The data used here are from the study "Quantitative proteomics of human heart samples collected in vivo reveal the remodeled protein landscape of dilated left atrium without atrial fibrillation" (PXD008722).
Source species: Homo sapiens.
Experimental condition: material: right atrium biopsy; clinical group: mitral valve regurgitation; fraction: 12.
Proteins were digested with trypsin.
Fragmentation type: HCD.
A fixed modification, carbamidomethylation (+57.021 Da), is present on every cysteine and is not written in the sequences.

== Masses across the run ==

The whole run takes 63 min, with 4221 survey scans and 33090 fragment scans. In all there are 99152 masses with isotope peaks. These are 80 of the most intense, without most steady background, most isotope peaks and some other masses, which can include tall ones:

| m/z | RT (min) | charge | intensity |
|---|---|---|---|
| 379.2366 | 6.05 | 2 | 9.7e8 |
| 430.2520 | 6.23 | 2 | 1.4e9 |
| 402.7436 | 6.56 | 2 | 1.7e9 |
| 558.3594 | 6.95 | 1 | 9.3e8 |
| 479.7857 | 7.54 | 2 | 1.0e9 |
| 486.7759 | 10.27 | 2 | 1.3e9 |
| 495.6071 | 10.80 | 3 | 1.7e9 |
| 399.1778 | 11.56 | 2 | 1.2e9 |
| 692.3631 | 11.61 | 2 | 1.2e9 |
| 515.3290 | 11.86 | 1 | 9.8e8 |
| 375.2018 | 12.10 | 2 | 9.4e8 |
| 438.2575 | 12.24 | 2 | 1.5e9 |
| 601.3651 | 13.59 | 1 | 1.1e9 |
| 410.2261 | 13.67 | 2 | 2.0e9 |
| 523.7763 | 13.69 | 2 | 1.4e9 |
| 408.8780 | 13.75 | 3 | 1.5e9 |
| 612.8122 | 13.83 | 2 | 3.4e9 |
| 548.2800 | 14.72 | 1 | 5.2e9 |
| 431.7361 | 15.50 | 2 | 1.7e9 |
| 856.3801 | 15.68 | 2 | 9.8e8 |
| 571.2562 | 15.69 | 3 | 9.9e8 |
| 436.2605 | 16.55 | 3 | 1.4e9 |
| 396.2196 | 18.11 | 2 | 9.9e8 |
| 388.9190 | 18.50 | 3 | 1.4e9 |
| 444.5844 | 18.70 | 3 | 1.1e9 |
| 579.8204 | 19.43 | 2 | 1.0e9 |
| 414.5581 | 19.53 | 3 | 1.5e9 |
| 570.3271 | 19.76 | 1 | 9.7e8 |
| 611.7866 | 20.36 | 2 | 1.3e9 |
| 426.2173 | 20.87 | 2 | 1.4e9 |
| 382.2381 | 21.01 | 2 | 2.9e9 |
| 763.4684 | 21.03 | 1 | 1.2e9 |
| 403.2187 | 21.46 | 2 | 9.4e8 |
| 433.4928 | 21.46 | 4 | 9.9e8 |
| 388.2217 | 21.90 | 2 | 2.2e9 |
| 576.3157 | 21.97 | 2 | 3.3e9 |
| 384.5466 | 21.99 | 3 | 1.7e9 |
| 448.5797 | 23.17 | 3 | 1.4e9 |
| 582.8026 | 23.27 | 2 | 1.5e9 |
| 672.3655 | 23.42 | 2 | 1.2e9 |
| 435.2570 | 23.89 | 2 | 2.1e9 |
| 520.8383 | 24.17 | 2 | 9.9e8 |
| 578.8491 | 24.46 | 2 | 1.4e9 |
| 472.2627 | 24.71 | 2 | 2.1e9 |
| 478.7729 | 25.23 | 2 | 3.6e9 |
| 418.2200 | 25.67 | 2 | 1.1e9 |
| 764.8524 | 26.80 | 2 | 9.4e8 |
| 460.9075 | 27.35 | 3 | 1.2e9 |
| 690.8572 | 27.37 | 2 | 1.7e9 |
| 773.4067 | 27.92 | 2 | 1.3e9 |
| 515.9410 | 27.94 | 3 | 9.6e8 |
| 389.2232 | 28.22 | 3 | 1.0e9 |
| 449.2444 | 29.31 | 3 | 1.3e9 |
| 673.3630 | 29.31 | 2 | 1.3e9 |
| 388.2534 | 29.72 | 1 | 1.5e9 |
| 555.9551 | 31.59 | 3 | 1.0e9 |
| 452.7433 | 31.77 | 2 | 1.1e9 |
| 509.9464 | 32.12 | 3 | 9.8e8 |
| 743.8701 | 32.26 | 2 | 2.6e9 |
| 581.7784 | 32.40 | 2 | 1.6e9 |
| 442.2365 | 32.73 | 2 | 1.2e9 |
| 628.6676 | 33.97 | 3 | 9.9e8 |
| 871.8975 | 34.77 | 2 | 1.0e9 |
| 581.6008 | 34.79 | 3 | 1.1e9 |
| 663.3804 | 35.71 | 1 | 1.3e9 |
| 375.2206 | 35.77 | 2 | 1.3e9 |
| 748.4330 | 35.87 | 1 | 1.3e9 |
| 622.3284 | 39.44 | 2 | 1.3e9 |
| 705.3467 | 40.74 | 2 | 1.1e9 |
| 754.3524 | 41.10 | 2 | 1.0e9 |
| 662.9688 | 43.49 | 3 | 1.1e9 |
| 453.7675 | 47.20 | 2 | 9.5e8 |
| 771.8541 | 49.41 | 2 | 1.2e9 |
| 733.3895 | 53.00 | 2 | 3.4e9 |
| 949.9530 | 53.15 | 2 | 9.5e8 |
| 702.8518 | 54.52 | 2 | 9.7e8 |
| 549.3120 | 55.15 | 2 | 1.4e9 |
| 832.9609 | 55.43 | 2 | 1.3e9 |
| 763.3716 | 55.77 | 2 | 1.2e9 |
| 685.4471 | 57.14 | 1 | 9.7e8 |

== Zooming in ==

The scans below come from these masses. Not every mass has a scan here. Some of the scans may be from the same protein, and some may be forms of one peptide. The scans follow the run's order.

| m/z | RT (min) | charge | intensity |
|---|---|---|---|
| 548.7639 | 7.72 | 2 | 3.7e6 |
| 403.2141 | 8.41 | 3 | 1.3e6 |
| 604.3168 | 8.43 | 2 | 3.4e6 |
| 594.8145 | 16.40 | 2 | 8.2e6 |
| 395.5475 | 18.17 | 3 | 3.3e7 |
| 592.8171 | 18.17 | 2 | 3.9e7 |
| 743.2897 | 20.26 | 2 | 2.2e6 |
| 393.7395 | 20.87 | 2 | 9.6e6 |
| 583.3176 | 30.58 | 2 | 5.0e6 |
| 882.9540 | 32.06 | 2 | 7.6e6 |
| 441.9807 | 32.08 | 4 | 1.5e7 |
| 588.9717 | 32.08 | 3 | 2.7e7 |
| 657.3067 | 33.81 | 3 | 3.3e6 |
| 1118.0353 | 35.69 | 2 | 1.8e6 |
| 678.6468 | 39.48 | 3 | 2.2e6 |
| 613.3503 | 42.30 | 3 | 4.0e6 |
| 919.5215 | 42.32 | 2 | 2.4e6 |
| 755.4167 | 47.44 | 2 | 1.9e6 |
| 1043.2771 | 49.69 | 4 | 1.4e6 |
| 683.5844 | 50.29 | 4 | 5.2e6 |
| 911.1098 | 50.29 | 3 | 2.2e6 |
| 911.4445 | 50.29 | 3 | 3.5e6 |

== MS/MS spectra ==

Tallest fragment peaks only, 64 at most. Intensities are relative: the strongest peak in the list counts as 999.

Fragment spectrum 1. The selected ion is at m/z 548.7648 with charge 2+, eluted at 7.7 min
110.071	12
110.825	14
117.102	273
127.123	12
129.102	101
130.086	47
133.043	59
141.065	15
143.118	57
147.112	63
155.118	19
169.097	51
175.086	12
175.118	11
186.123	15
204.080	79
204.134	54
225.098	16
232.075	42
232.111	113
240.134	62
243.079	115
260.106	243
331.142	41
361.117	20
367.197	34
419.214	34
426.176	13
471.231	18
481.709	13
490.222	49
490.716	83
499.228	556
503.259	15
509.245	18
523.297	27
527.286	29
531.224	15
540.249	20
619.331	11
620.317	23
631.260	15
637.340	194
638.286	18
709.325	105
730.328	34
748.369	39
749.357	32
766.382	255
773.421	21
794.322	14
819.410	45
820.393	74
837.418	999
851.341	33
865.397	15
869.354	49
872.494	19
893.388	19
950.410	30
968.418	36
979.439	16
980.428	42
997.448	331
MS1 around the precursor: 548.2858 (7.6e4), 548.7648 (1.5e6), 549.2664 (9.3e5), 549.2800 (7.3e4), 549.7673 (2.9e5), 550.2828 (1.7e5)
Identified fragments: y_1-H2O 129.102 | y_1-NH3 130.086 | imm(C(cam)) 133.043 | y_1 147.112 | y_2-H2O 186.123 | int CA-CO 204.080 | y_2 204.134 | int CA 232.075 | a_2 232.111 | b_2 260.106 | b_3 331.142 | int CAE 361.117 | y_3 367.197 | y_7++ 419.214 | int AENR 471.231 | y_8-H2O++ 490.222 | y_8-NH3++ 490.716 | y_8++ 499.228 | y_4 523.297 | precursor-NH3++ 540.249 | y_5-NH3 620.317 | y_5 637.340 | b_6 730.328 | y_6-H2O 748.369 | y_6-NH3 749.357 | y_6 766.382 | y_7-H2O 819.410 | y_7-NH3 820.393 | y_7 837.418 | a_7 865.397 | b_7 893.388 | b_8 950.410 | y_8-H2O 979.439 | y_8-NH3 980.428 | y_8 997.448
Peptide matches:
#1 VCAENRYGK - 0.99

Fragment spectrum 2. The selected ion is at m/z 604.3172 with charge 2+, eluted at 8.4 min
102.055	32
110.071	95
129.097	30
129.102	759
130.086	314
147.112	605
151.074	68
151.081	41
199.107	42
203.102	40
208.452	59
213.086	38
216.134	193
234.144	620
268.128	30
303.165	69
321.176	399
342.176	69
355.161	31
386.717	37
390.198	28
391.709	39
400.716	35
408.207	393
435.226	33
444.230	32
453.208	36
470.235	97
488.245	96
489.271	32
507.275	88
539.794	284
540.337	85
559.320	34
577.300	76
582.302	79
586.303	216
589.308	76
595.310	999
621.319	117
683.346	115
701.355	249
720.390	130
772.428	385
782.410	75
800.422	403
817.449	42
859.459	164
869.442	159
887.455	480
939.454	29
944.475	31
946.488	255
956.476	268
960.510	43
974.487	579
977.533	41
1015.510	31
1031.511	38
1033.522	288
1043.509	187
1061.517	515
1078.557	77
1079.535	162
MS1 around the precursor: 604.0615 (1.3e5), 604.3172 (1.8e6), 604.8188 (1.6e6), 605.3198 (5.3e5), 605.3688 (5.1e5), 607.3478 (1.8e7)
Identified fragments: a_1 102.055 | y_1-H2O 129.102 | y_1-NH3 130.086 | y_1 147.112 | a_2 203.102 | b_2-H2O 213.086 | y_2-H2O 216.134 | y_2 234.144 | y_3-H2O 303.165 | y_3 321.176 | b_6-H2O++ 342.176 | y_4-H2O 390.198 | b_7-H2O++ 391.709 | b_7++ 400.716 | y_4 408.207 | b_8-H2O++ 435.226 | b_8++ 444.230 | b_4-H2O 470.235 | b_4 488.245 | y_9++ 489.271 | y_5 507.275 | y_10++ 539.794 | precursor-H2O++ 595.310 | y_6 621.319 | b_6-H2O 683.346 | b_6 701.355 | y_7 720.390 | a_7 772.428 | b_7-H2O 782.410 | b_7 800.422 | y_8-NH3 859.459 | b_8-H2O 869.442 | b_8 887.455 | a_9 946.488 | b_9-H2O 956.476 | y_9-NH3 960.510 | b_9 974.487 | y_9 977.533 | a_10 1033.522 | b_10-H2O 1043.509 | b_10 1061.517
Peptide matches:
#1 ETTRVNVSSSK - 0.99

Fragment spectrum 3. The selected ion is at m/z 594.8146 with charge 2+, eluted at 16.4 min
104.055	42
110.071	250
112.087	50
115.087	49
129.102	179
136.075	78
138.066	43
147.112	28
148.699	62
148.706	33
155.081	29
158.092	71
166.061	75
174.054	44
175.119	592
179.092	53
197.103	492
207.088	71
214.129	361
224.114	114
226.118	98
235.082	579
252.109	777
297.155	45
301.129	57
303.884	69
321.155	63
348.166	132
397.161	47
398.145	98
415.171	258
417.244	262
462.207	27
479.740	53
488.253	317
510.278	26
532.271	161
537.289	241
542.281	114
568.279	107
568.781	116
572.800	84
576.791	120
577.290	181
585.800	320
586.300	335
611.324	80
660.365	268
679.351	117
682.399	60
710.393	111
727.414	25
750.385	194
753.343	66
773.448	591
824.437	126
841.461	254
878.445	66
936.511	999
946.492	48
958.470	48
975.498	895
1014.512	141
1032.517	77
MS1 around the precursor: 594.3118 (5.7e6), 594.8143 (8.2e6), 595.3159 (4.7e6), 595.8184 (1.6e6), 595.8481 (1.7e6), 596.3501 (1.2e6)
Identified fragments: imm(R-NH3) 112.087 | y_1-NH3 158.092 | y_1 175.119 | b_2-NH3 197.103 | b_2 214.129 | int PQA 297.155 | y_2-NH3 348.166 | y_3-NH3 462.207 | y_8-NH3++ 479.740 | y_8++ 488.253 | b_5 510.278 | precursor-NH3++ 586.300 | b_6 611.324 | y_5 679.351 | a_7 682.399 | b_7 710.393 | y_6 750.385 | b_8 824.437 | y_7 878.445 | y_8-NH3 958.470 | y_8 975.498 | b_9 1014.512
Peptide matches:
#1 GRPQATVNW[+3.9949]R - 0.90

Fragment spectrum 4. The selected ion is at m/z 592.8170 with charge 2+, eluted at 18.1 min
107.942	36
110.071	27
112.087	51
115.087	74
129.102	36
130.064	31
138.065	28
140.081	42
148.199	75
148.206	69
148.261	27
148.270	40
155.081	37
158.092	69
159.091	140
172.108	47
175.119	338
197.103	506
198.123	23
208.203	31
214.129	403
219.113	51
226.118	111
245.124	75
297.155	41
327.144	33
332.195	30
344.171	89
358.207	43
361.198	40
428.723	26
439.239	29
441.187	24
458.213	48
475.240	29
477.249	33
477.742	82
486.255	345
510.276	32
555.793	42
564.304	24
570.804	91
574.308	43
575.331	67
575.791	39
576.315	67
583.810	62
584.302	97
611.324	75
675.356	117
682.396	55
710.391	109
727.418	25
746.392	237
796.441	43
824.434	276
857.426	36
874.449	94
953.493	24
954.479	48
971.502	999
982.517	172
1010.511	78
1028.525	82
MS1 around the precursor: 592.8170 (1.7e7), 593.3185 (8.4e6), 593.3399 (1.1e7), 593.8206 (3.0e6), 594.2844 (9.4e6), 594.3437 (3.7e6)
Compared with scan 3, the neutral mass is about 4.00 Da lighter. Recurring here: that scan's b_2, b_5, b_6, b_7, b_8 and y_1. Shifted by that mass: that scan's b_9 to 1010.511, y_5 to 675.356, y_6 to 746.392, y_7 to 874.449, y_8 to 971.502.
Identified fragments: imm(R-NH3) 112.087 | y_1-NH3 158.092 | imm(W) 159.091 | y_1 175.119 | b_2-NH3 197.103 | int PQ-CO 198.123 | b_2 214.129 | int PQ 226.118 | int PQA 297.155 | y_2-NH3 344.171 | y_2 361.198 | y_7-H2O++ 428.723 | b_4 439.239 | y_3-NH3 458.213 | y_3 475.240 | y_8-H2O++ 477.249 | y_8-NH3++ 477.742 | y_8++ 486.255 | b_5 510.276 | y_9-NH3++ 555.793 | y_9++ 564.304 | y_4 574.308 | precursor-H2O++ 583.810 | precursor-NH3++ 584.302 | b_6 611.324 | y_5 675.356 | a_7 682.396 | b_7 710.391 | y_6 746.392 | a_8 796.441 | b_8 824.434 | y_7-NH3 857.426 | y_7 874.449 | y_8-H2O 953.493 | y_8-NH3 954.479 | y_8 971.502 | a_9 982.517 | b_9 1010.511
Peptide matches:
#1 GRPQATVNWR - 0.99

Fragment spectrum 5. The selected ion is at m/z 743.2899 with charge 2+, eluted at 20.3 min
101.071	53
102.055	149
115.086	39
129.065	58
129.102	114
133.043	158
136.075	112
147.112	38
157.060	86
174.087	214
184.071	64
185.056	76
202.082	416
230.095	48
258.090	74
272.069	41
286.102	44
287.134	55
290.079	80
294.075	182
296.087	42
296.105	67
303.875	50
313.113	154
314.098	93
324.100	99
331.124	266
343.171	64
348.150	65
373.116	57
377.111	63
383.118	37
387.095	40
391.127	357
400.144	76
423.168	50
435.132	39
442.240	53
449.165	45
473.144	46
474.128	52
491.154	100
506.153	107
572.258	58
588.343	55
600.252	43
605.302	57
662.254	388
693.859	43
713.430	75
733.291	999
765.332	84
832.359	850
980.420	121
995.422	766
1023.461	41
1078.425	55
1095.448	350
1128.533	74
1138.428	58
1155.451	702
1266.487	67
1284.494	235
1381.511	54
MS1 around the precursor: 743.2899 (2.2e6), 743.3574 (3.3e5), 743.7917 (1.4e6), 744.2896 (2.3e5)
Identified fragments: imm(E) 102.055 | imm(C(cam)) 133.043 | imm(Y) 136.075 | a_2 174.087 | b_2-H2O 184.071 | b_2-NH3 185.056 | b_2 202.082 | int PC-CO 230.095 | int PC 258.090 | int EC-H2O 272.069 | int EC 290.079 | y_2 294.075 | int CY-CO 296.105 | b_3-H2O 313.113 | b_3-NH3 314.098 | int CY 324.100 | b_3 331.124 | int ARD 343.171 | y_3-H2O 373.116 | int SEC 377.111 | y_3 391.127 | int CYV 423.168 | int VARD 442.240 | b_4-H2O 473.144 | b_4-NH3 474.128 | b_4 491.154 | y_4 506.153 | y_5 662.254 | y_6 733.291 | y_7 832.359 | b_8 980.420 | y_8 995.422 | b_9-NH3 1078.425 | b_9 1095.448 | y_9-NH3 1138.428 | y_9 1155.451 | y_10-H2O 1266.487 | y_10 1284.494
Peptide matches:
#1 NSECYVARDPCD - 0.99

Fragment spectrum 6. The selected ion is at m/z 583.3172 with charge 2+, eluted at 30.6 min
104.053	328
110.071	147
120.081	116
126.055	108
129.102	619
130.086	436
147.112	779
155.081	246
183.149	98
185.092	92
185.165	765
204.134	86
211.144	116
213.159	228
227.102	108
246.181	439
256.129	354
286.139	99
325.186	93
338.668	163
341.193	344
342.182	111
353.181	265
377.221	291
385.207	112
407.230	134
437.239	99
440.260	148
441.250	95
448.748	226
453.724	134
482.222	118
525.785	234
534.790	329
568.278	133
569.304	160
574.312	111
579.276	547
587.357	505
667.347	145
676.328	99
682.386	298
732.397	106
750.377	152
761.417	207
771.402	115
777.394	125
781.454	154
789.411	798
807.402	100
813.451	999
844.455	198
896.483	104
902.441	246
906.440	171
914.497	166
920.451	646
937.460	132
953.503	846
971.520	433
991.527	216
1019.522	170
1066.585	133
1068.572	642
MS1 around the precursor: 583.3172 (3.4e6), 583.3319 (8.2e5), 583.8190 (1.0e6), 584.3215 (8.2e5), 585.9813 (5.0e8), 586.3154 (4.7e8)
Identified fragments: imm(M) 104.053 | y_1-H2O 129.102 | y_1-NH3 130.086 | y_1 147.112 | int PG 155.081 | int PI-CO 183.149 | int PI 211.144 | int PE 227.102 | y_2 246.181 | int PGT 256.129 | a_4 325.186 | int PIM 342.182 | b_4 353.181 | y_3 377.221 | y_7++ 407.230 | int PEPI 437.239 | int PIMV 441.250 | y_8-H2O++ 448.748 | int PGTPE 482.222 | y_10-H2O++ 525.785 | y_10++ 534.790 | int PEPIM 568.278 | precursor-H2O++ 574.312 | b_6 579.276 | y_5 587.357 | int PEPIMV 667.347 | b_7 676.328 | a_8 761.417 | b_8-H2O 771.402 | b_8 789.411 | y_7 813.451 | y_8-H2O 896.483 | b_9-H2O 902.441 | y_8 914.497 | b_9 920.451 | y_9-H2O 953.503 | y_9 971.520 | a_10 991.527 | b_10 1019.522 | y_10 1068.572
Peptide matches:
#1 PPGTPEPIMVK - 0.99

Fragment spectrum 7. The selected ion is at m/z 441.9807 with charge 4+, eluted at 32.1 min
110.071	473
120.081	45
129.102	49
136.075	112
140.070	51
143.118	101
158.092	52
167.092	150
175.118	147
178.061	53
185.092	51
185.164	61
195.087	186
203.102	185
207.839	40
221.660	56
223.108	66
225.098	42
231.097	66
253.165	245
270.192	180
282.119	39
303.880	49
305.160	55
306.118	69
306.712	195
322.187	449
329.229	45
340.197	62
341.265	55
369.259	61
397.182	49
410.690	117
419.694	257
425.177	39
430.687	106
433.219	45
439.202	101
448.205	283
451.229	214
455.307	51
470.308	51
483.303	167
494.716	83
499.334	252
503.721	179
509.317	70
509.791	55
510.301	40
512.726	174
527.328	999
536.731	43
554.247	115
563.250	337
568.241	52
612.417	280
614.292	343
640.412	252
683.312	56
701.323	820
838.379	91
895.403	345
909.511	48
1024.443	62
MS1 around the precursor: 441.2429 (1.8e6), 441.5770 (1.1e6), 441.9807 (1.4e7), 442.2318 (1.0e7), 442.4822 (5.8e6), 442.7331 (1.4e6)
Identified fragments: imm(H) 110.071 | imm(F) 120.081 | imm(Y) 136.075 | y_1-NH3 158.092 | int GH-CO 167.092 | y_1 175.118 | int GH 195.087 | int TE-CO 203.102 | int HS 225.098 | int TE 231.097 | b_2-NH3 253.165 | b_2 270.192 | int GHS 282.119 | y_2-NH3 305.160 | y_2 322.187 | a_3 341.265 | b_3 369.259 | y_6-H2O++ 410.690 | y_6++ 419.694 | int TEGH 425.177 | y_3-H2O 433.219 | y_7-H2O++ 439.202 | y_7++ 448.205 | y_3 451.229 | b_4 470.308 | a_5 499.334 | y_8-H2O++ 503.721 | b_5-H2O 509.317 | b_5-NH3 510.301 | y_8++ 512.726 | b_5 527.328 | y_9-H2O++ 554.247 | y_9++ 563.250 | a_6 612.417 | y_4 614.292 | b_6 640.412 | y_5-H2O 683.312 | y_5 701.323 | y_6 838.379 | y_7 895.403 | b_9-H2O 909.511 | y_8 1024.443
Peptide matches:
#1 LRVTGLTEGHSYEFR - 0.99

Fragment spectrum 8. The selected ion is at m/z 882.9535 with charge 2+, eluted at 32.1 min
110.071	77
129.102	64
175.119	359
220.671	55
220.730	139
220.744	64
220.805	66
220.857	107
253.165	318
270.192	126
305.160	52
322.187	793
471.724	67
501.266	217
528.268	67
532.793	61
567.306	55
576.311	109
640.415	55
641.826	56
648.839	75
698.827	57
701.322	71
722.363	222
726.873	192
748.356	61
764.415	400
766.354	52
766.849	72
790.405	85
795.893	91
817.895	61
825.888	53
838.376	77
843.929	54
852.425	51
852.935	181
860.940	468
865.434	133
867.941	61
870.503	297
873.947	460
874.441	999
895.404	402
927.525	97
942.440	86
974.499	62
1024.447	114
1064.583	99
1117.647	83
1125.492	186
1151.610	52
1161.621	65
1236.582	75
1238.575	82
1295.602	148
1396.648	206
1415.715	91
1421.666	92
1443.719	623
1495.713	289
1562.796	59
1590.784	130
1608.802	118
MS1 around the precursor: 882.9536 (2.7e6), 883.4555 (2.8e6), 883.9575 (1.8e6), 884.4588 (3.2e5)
The same neutral mass as scan 7, at another charge and at about the same time. Recurring here: that scan's b_2, b_6, y_1, y_2, y_5, y_6, y_7 and y_8.
Identified fragments: imm(H) 110.071 | y_1 175.119 | b_2-NH3 253.165 | b_2 270.192 | y_2-NH3 305.160 | y_2 322.187 | b_10++ 532.793 | b_11-H2O++ 567.306 | b_11++ 576.311 | b_6 640.415 | b_12-H2O++ 648.839 | y_12++ 698.827 | y_5 701.322 | b_13++ 722.363 | y_13++ 748.356 | b_14++ 795.893 | y_14-NH3++ 817.895 | y_6 838.376 | b_8 870.503 | precursor-H2O++ 873.947 | precursor-NH3++ 874.441 | y_7 895.404 | b_9 927.525 | y_8 1024.447 | b_10 1064.583 | y_9 1125.492 | b_11 1151.610 | y_10 1238.575 | y_11 1295.602 | y_12 1396.648 | a_13 1415.715 | b_13 1443.719 | y_13 1495.713 | a_14 1562.796 | b_14 1590.784
Peptide matches:
#1 LRVTGLTEGHSYEFR - 0.99

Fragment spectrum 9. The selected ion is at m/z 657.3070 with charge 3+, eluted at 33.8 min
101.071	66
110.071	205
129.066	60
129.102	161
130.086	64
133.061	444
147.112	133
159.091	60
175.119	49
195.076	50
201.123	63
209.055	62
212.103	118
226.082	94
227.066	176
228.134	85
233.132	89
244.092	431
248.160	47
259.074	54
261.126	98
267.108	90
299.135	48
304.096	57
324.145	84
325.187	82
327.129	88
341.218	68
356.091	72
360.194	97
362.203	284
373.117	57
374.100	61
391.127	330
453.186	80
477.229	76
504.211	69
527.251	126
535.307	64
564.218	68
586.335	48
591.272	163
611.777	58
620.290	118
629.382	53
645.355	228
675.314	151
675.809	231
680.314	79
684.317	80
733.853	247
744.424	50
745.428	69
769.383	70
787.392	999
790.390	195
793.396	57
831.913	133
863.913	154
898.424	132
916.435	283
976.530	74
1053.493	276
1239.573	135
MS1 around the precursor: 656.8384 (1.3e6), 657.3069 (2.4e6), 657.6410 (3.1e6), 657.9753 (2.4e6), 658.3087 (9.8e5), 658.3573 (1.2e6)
Identified fragments: imm(Q) 101.071 | imm(H) 110.071 | y_1-H2O 129.102 | y_1-NH3 130.086 | y_1 147.112 | imm(W) 159.091 | b_2-H2O 226.082 | b_2-NH3 227.066 | int VQ 228.134 | int M[+15.9949]L-CO 233.132 | b_2 244.092 | y_2 248.160 | int M[+15.9949]L 261.126 | int HE 267.108 | int WH 324.145 | b_3-CH4SO 327.129 | int LVQ 341.218 | int M[+15.9949]LV 360.194 | y_4 362.203 | b_3-H2O 373.117 | b_3-NH3 374.100 | b_3 391.127 | int WHE 453.186 | y_5 477.229 | b_4 504.211 | y_10++ 527.251 | y_6 591.272 | y_11-NH3++ 611.777 | y_11++ 620.290 | y_12-H2O++ 675.314 | y_12-NH3++ 675.809 | y_12++ 684.317 | y_13++ 733.853 | y_8-H2O 769.383 | y_8 787.392 | y_14++ 790.390 | y_15-CH4SO++ 831.913 | y_15++ 863.913 | y_9-H2O 898.424 | y_9 916.435 | y_10 1053.493 | y_11 1239.573
Peptide matches:
#1 DQM[+15.9949]LVQWHEPVNDGGTK - 0.99

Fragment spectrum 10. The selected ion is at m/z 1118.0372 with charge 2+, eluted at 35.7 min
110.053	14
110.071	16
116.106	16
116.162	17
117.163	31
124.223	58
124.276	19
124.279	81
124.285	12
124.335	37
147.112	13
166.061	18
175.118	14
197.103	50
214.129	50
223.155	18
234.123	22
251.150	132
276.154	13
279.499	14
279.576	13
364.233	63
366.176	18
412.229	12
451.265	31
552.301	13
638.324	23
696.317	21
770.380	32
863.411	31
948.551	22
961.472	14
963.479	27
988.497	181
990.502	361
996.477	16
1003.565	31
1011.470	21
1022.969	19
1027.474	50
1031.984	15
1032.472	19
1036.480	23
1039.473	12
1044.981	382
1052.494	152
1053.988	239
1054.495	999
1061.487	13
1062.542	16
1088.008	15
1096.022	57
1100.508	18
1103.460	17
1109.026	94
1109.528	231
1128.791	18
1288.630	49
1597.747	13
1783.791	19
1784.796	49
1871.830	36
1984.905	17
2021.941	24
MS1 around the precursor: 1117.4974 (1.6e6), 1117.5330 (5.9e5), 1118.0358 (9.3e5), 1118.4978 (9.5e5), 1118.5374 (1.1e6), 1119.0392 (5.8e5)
Identified fragments: y_1 147.112 | b_2-NH3 197.103 | b_2 214.129 | b_4 412.229 | b_6 638.324 | y_6 696.317 | b_13++ 770.380 | b_15++ 863.411 | y_17++ 1011.470 | b_18++ 1044.981 | precursor-H2O++ 1109.026 | precursor-NH3++ 1109.528 | y_13 1597.747 | y_17 2021.941
Peptide matches:
#1 GRPTPEITWSREEGEFTDK - 0.90

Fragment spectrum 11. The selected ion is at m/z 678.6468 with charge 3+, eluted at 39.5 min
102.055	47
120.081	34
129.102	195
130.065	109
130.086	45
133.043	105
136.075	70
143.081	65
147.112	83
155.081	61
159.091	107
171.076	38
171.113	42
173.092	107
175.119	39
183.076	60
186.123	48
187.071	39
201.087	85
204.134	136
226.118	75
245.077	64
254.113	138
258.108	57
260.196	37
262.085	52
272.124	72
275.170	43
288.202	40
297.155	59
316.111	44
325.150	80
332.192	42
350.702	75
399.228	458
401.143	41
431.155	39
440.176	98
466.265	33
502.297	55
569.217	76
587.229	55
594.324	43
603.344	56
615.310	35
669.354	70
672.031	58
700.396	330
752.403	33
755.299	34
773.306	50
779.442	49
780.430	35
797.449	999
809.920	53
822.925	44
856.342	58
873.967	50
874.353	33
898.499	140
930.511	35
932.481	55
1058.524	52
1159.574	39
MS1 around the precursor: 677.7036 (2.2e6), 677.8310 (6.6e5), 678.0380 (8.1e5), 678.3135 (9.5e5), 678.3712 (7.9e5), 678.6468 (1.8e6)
Identified fragments: a_1 102.055 | y_1-H2O 129.102 | y_1-NH3 130.086 | imm(C(cam)) 133.043 | int AA 143.081 | y_1 147.112 | imm(W) 159.091 | int GL 171.113 | a_2 173.092 | b_2-H2O 183.076 | y_2-H2O 186.123 | int AD 187.071 | b_2 201.087 | y_2 204.134 | int DE 245.077 | b_3-H2O 254.113 | int AAD 258.108 | int TC 262.085 | b_3 272.124 | int ADE 316.111 | b_4-H2O 325.150 | y_3 332.192 | y_7++ 350.702 | y_8++ 399.228 | int DEW 431.155 | b_5-H2O 440.176 | int PPTGL 466.265 | y_5 502.297 | b_6-H2O 569.217 | b_6 587.229 | int PPTGLQ 594.324 | y_6 603.344 | y_7 700.396 | b_7-H2O 755.299 | b_7 773.306 | y_8-H2O 779.442 | y_8-NH3 780.430 | y_8 797.449 | b_8-H2O 856.342 | b_8 874.353 | y_9 898.499 | y_10 1058.524 | y_11 1159.574
Peptide matches:
#1 EAAADEWTTCTPPTGLQGK with an M+1 precursor - 0.99

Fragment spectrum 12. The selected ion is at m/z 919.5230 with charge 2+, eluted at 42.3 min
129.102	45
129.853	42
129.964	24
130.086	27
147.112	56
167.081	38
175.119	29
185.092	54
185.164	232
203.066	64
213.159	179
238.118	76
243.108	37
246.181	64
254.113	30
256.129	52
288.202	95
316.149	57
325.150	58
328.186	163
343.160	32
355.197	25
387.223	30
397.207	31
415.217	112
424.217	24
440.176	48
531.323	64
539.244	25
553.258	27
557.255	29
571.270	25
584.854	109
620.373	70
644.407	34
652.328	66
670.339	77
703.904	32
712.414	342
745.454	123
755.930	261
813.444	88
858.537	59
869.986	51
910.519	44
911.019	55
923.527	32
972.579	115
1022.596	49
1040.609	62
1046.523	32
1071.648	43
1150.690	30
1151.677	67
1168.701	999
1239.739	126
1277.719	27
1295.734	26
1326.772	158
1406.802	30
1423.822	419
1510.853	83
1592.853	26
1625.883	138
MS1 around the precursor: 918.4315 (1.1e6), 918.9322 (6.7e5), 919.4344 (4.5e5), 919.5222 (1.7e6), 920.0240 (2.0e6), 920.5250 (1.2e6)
Identified fragments: y_1-H2O 129.102 | y_1-NH3 130.086 | y_1 147.112 | int SP-H2O 167.081 | int SP 185.092 | a_2 185.164 | int DS 203.066 | b_2 213.159 | int PSA-H2O 238.118 | y_2 246.181 | int PSA 256.129 | int LDS 316.149 | b_3 328.186 | int SPSA 343.160 | int SAPV 355.197 | a_4 387.223 | b_4-H2O 397.207 | b_4 415.217 | y_4 531.323 | y_10++ 584.854 | y_11++ 620.373 | y_5 644.407 | b_7-H2O 652.328 | b_7 670.339 | y_13-NH3++ 703.904 | y_13++ 712.414 | y_6 745.454 | y_14++ 755.930 | y_15++ 813.444 | y_7 858.537 | y_16++ 869.986 | precursor-H2O++ 910.519 | precursor-H2O++ isotope 911.019 | y_8 972.579 | y_9 1071.648 | y_10-H2O 1150.690 | y_10-NH3 1151.677 | y_10 1168.701 | y_11 1239.739 | y_12 1326.772 | y_13-NH3 1406.802 | y_13 1423.822 | y_14 1510.853 | b_15 1592.853 | y_15 1625.883
Peptide matches:
#1 VLDSPSAPVNLTIREVK - 0.99

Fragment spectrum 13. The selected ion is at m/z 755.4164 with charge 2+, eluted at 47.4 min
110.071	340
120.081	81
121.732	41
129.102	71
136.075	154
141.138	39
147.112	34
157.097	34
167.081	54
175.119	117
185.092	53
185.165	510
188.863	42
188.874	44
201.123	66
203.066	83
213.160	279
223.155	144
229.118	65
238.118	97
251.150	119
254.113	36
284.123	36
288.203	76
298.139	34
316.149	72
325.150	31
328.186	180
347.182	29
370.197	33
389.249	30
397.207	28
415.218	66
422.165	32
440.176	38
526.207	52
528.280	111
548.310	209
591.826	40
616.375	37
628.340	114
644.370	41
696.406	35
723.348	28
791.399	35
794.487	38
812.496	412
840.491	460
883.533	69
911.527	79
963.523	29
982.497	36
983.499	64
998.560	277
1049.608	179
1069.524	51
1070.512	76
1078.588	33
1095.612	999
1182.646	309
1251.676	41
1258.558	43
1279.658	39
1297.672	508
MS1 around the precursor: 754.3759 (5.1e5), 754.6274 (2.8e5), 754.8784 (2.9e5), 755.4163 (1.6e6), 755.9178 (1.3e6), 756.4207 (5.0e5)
Compared with scan 12, the neutral mass is about 328.21 Da lighter. Recurring here: scan 12's b_2, b_3 and b_4. Shifted by that mass, divided by the ion's charge: that scan's y_12 to 998.560 (y_9 here), y_13 to 1095.612 (y_10 here), y_13++ to 548.310 (y_10++ here), y_14 to 1182.646 (y_11 here), y_14++ to 591.826 (y_11++ here).
Identified fragments: int SP-CO 157.097 | int SP-H2O 167.081 | y_1 175.119 | int SP 185.092 | a_2 185.165 | int LD-CO 201.123 | int DS 203.066 | b_2 213.160 | int LD 229.118 | int PS[+27.9949]A 284.123 | y_2 288.203 | int LDS-H2O 298.139 | int LDS 316.149 | b_3 328.186 | y_3 389.249 | b_4-H2O 397.207 | b_4 415.218 | y_10++ 548.310 | y_11++ 591.826 | y_5 616.375 | y_7-H2O 794.487 | y_7 812.496 | y_8 883.533 | y_9 998.560 | y_10-NH3 1078.588 | y_10 1095.612 | y_11 1182.646 | y_12-H2O 1279.658 | y_12 1297.672
Peptide matches:
#1 VLDSPS[+27.9949]APVNLTIR - 0.85

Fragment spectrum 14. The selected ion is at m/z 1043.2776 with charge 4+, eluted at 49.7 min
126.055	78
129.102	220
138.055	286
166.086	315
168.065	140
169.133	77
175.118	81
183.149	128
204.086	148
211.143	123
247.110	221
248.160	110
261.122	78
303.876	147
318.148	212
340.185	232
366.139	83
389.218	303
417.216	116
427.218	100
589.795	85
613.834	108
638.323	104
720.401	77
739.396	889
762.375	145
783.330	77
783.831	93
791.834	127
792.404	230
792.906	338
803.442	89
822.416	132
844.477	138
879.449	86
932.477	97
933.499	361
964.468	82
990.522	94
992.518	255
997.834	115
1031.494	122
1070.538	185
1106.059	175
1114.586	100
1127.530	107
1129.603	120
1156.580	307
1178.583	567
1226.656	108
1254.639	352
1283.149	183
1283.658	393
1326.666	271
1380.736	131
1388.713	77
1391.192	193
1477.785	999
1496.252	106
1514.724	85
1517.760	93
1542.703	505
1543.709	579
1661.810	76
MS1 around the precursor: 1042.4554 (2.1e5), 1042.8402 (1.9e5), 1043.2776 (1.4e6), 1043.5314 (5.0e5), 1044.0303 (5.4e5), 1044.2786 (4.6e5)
Identified fragments: y_1-H2O 129.102 | int PL-CO 183.149 | int PL 211.143 | b_2 247.110 | y_2 248.160 | int PY 261.122 | b_3 318.148 | int EPL 340.185 | a_4 389.218 | b_4 417.216 | int PLES 427.218 | b_11++ 589.795 | y_12++ 613.834 | b_12++ 638.323 | y_15++ 739.396 | y_16++ 803.442 | b_7 822.416 | y_8 844.477 | y_18++ 933.499 | y_19++ 990.522 | b_9 992.518 | y_29+++ 997.834 | y_20++ 1070.538 | y_21++ 1106.059 | b_11-CH4SO 1114.586 | y_11 1129.603 | y_22++ 1156.580 | b_11 1178.583 | y_12 1226.656 | y_24++ 1254.639 | y_25++ 1283.149 | y_25++ isotope 1283.658 | y_26++ 1326.666 | y_14 1380.736 | b_13 1388.713 | y_27++ 1391.192 | y_15 1477.785 | y_29++ 1496.252 | b_14 1517.760 | b_16 1661.810
Peptide matches:
#1 VM[+15.9949]AVNKYGIGEPLESGPVTACNPYKPPGPPSTPEVSAITK with an M+1 precursor - 0.99

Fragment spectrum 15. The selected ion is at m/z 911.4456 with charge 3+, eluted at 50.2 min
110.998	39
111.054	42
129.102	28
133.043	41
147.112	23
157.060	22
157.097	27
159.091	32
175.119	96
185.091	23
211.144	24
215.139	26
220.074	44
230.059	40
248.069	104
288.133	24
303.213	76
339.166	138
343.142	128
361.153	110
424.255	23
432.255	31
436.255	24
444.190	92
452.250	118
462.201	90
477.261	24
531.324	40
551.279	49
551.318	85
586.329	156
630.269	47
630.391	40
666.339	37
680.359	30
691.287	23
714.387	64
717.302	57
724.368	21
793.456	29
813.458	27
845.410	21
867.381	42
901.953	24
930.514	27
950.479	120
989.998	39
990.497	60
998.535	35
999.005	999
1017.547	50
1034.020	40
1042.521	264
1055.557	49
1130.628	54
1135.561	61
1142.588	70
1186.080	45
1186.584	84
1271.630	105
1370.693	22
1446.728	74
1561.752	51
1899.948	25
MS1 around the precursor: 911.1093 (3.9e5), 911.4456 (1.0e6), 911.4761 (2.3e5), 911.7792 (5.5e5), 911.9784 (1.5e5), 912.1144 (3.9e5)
Identified fragments: a_1 133.043 | int SP-CO 157.097 | imm(W) 159.091 | y_1 175.119 | int SP 185.091 | int PL 211.144 | int LT 215.139 | a_2 220.074 | b_2-H2O 230.059 | b_2 248.069 | int TW 288.133 | y_2 303.213 | b_3-H2O 343.142 | b_3 361.153 | y_3 432.255 | int PPLQ 436.255 | b_4-H2O 444.190 | b_4 462.201 | y_4 531.324 | int PPLQD 551.279 | b_5-H2O 630.269 | y_5 630.391 | b_6-H2O 717.302 | y_6 793.456 | y_15++ 845.410 | y_16++ 901.953 | y_7 930.514 | y_17++ 950.479 | y_18-H2O++ 989.998 | y_18-NH3++ 990.497 | y_18++ 999.005 | y_8 1017.547 | y_9 1130.628 | y_20++ 1135.561 | y_21++ 1186.080 | y_21++ isotope 1186.584 | y_13 1446.728 | y_14 1561.752 | y_17 1899.948
Peptide matches:
#1 CSLTWSPPLQDGGSDISHYVVEKR with an M+1 precursor - 0.99

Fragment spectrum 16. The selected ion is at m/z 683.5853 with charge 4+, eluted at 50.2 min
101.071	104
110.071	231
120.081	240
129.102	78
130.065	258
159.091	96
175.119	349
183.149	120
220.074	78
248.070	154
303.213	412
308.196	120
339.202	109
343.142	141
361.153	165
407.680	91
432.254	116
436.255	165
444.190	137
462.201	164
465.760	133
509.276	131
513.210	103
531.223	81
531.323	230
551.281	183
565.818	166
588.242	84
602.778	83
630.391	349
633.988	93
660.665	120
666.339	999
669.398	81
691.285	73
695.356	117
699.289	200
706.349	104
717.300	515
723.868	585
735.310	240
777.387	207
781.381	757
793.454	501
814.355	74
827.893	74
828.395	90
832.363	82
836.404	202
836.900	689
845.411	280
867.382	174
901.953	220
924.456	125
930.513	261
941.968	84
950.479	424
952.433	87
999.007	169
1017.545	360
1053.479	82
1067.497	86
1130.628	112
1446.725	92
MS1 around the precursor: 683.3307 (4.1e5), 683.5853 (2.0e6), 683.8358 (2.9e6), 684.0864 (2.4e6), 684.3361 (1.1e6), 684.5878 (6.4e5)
Identified fragments: imm(Q) 101.071 | imm(H) 110.071 | imm(W) 159.091 | y_1 175.119 | a_2 220.074 | b_2 248.070 | y_2 303.213 | int PPL 308.196 | int PLQ 339.202 | b_3-H2O 343.142 | b_3 361.153 | y_3 432.254 | int PPLQ 436.255 | b_4-H2O 444.190 | b_4 462.201 | y_7++ 465.760 | y_8++ 509.276 | y_4 531.323 | int PPLQD 551.281 | y_9++ 565.818 | y_5 630.391 | y_17+++ 633.988 | y_18+++ 666.339 | y_12++ 695.356 | b_6-H2O 717.300 | y_13++ 723.868 | b_6 735.310 | y_14++ 781.381 | y_6 793.454 | b_7-H2O 814.355 | b_7 832.363 | y_15-H2O++ 836.404 | y_15-NH3++ 836.900 | y_15++ 845.411 | y_16++ 901.953 | y_7 930.513 | y_17-NH3++ 941.968 | y_17++ 950.479 | y_18++ 999.007 | y_8 1017.545 | y_9 1130.628 | y_13 1446.725
Peptide matches:
#1 CSLTWSPPLQDGGSDISHYVVEKR - 0.99

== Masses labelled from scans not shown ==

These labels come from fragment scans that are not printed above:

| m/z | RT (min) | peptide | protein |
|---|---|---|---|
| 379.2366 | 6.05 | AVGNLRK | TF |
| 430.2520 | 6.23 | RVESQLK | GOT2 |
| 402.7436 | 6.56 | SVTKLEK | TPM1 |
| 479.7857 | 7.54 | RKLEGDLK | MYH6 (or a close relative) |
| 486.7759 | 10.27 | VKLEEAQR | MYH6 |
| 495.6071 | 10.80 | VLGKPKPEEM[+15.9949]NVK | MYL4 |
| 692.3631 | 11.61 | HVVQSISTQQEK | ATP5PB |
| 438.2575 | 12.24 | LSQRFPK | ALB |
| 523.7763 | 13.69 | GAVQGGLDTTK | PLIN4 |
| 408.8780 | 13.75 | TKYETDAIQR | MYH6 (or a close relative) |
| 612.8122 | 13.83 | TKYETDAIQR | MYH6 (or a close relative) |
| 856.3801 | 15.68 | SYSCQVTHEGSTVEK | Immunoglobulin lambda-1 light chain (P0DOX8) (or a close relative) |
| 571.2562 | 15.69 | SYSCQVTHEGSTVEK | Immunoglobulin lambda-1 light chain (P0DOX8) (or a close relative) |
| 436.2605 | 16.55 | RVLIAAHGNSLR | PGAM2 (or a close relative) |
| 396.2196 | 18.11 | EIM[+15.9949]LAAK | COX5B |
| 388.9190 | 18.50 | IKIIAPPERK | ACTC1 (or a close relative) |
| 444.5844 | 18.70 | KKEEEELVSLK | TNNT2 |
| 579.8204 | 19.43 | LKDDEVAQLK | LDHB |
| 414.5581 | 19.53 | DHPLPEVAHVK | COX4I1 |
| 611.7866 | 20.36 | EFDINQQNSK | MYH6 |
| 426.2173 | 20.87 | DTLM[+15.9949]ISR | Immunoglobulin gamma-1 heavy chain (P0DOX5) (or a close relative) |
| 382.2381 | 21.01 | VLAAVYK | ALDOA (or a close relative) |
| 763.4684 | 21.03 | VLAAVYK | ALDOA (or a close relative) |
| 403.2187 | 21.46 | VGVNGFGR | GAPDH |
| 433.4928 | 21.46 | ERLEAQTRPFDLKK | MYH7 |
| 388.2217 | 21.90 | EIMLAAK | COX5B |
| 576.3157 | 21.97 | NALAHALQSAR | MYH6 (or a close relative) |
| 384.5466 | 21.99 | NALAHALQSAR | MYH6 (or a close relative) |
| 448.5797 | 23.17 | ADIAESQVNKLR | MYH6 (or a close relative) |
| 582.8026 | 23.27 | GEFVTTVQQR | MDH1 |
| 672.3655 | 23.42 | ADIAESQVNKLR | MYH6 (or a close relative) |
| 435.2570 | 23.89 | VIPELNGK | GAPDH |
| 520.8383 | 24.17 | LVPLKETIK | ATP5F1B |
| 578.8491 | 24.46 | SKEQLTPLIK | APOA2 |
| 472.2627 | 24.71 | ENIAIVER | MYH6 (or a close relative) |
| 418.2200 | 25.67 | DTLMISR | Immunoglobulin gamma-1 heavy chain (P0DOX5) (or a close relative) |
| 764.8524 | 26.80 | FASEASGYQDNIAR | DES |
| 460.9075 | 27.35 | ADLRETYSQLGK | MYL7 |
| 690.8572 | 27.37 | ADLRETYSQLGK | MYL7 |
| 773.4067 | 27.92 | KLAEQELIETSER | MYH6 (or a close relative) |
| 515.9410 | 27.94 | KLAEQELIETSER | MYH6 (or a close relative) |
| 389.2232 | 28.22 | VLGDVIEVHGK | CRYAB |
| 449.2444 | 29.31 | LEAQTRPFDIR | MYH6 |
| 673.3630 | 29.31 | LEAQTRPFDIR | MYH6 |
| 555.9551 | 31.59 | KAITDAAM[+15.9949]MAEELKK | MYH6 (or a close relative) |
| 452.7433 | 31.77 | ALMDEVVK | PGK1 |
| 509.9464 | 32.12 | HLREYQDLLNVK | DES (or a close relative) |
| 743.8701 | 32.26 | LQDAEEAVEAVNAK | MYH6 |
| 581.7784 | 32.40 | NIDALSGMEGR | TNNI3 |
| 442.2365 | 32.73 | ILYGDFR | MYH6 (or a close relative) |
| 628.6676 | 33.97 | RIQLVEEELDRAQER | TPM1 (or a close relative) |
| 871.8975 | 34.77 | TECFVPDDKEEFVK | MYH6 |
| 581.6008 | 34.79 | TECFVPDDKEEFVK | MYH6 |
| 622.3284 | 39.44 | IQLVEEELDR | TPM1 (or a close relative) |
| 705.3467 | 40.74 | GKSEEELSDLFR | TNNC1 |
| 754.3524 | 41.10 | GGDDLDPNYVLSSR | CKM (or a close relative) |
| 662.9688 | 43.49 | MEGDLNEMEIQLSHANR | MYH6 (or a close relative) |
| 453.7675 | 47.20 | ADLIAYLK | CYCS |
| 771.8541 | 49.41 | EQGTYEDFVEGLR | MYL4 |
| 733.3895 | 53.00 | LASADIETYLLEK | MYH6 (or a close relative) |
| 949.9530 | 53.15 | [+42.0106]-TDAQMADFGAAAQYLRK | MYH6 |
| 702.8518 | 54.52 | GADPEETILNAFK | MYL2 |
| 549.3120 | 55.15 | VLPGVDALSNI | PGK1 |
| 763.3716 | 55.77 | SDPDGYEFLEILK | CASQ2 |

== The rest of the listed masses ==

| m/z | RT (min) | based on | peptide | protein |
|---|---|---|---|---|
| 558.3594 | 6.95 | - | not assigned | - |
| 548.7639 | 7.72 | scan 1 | VCAENRYGK | TTN |
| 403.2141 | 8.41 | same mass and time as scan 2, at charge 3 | ETTRVNVSSSK | TTN |
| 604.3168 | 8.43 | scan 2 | ETTRVNVSSSK | TTN |
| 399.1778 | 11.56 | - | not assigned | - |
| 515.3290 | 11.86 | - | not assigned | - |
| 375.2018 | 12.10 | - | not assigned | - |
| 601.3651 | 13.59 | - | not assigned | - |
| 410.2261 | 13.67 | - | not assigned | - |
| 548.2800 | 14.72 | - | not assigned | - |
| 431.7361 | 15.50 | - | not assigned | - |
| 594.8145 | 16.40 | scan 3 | GRPQATVNW[+3.9949]R | TTN |
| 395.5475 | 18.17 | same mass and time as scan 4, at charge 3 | GRPQATVNWR | TTN |
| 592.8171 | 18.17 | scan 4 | GRPQATVNWR | TTN |
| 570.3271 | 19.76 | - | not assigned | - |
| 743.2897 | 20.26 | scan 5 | NSECYVARDPCD | TTN |
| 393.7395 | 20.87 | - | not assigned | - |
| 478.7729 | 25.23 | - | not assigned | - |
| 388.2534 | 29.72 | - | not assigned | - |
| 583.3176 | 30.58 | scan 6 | PPGTPEPIMVK | TTN |
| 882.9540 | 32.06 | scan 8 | LRVTGLTEGHSYEFR | TTN |
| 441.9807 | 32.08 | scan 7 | LRVTGLTEGHSYEFR | TTN |
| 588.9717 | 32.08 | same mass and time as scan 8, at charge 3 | LRVTGLTEGHSYEFR | TTN |
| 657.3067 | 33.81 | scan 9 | DQM[+15.9949]LVQWHEPVNDGGTK | TTN |
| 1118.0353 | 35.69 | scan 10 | GRPTPEITWSREEGEFTDK | TTN |
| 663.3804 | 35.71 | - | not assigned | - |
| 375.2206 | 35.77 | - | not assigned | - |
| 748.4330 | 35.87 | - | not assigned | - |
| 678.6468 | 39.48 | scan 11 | EAAADEWTTCTPPTGLQGK with an M+1 precursor | TTN |
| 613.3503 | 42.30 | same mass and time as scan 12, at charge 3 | VLDSPSAPVNLTIREVK | TTN |
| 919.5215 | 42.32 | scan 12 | VLDSPSAPVNLTIREVK | TTN |
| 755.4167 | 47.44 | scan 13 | VLDSPS[+27.9949]APVNLTIR | TTN |
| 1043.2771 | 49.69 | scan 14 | VM[+15.9949]AVNKYGIGEPLESGPVTACNPYKPPGPPSTPEVSAITK with an M+1 precursor | TTN |
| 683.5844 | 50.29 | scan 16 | CSLTWSPPLQDGGSDISHYVVEKR | TTN |
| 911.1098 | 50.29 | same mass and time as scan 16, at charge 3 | CSLTWSPPLQDGGSDISHYVVEKR | TTN |
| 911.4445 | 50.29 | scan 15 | CSLTWSPPLQDGGSDISHYVVEKR with an M+1 precursor | TTN |
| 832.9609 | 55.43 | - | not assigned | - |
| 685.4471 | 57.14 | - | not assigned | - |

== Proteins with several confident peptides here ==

- Scans 1, 2, 3, 4, 5, 6, 7, 8, 9, 10, 11, 12, 13, 14, 15 and 16: 13 peptides of Titin (TTN, Q8WZ42). These scans cover residues 24438-24460, 24663-24686, 24977-24995, 25446-25462, 25803-25842, 25888-25902, 25970-25988, 26122-26138, 26347-26356, 26364-26374 and 26488-26496 of its 34350 residues.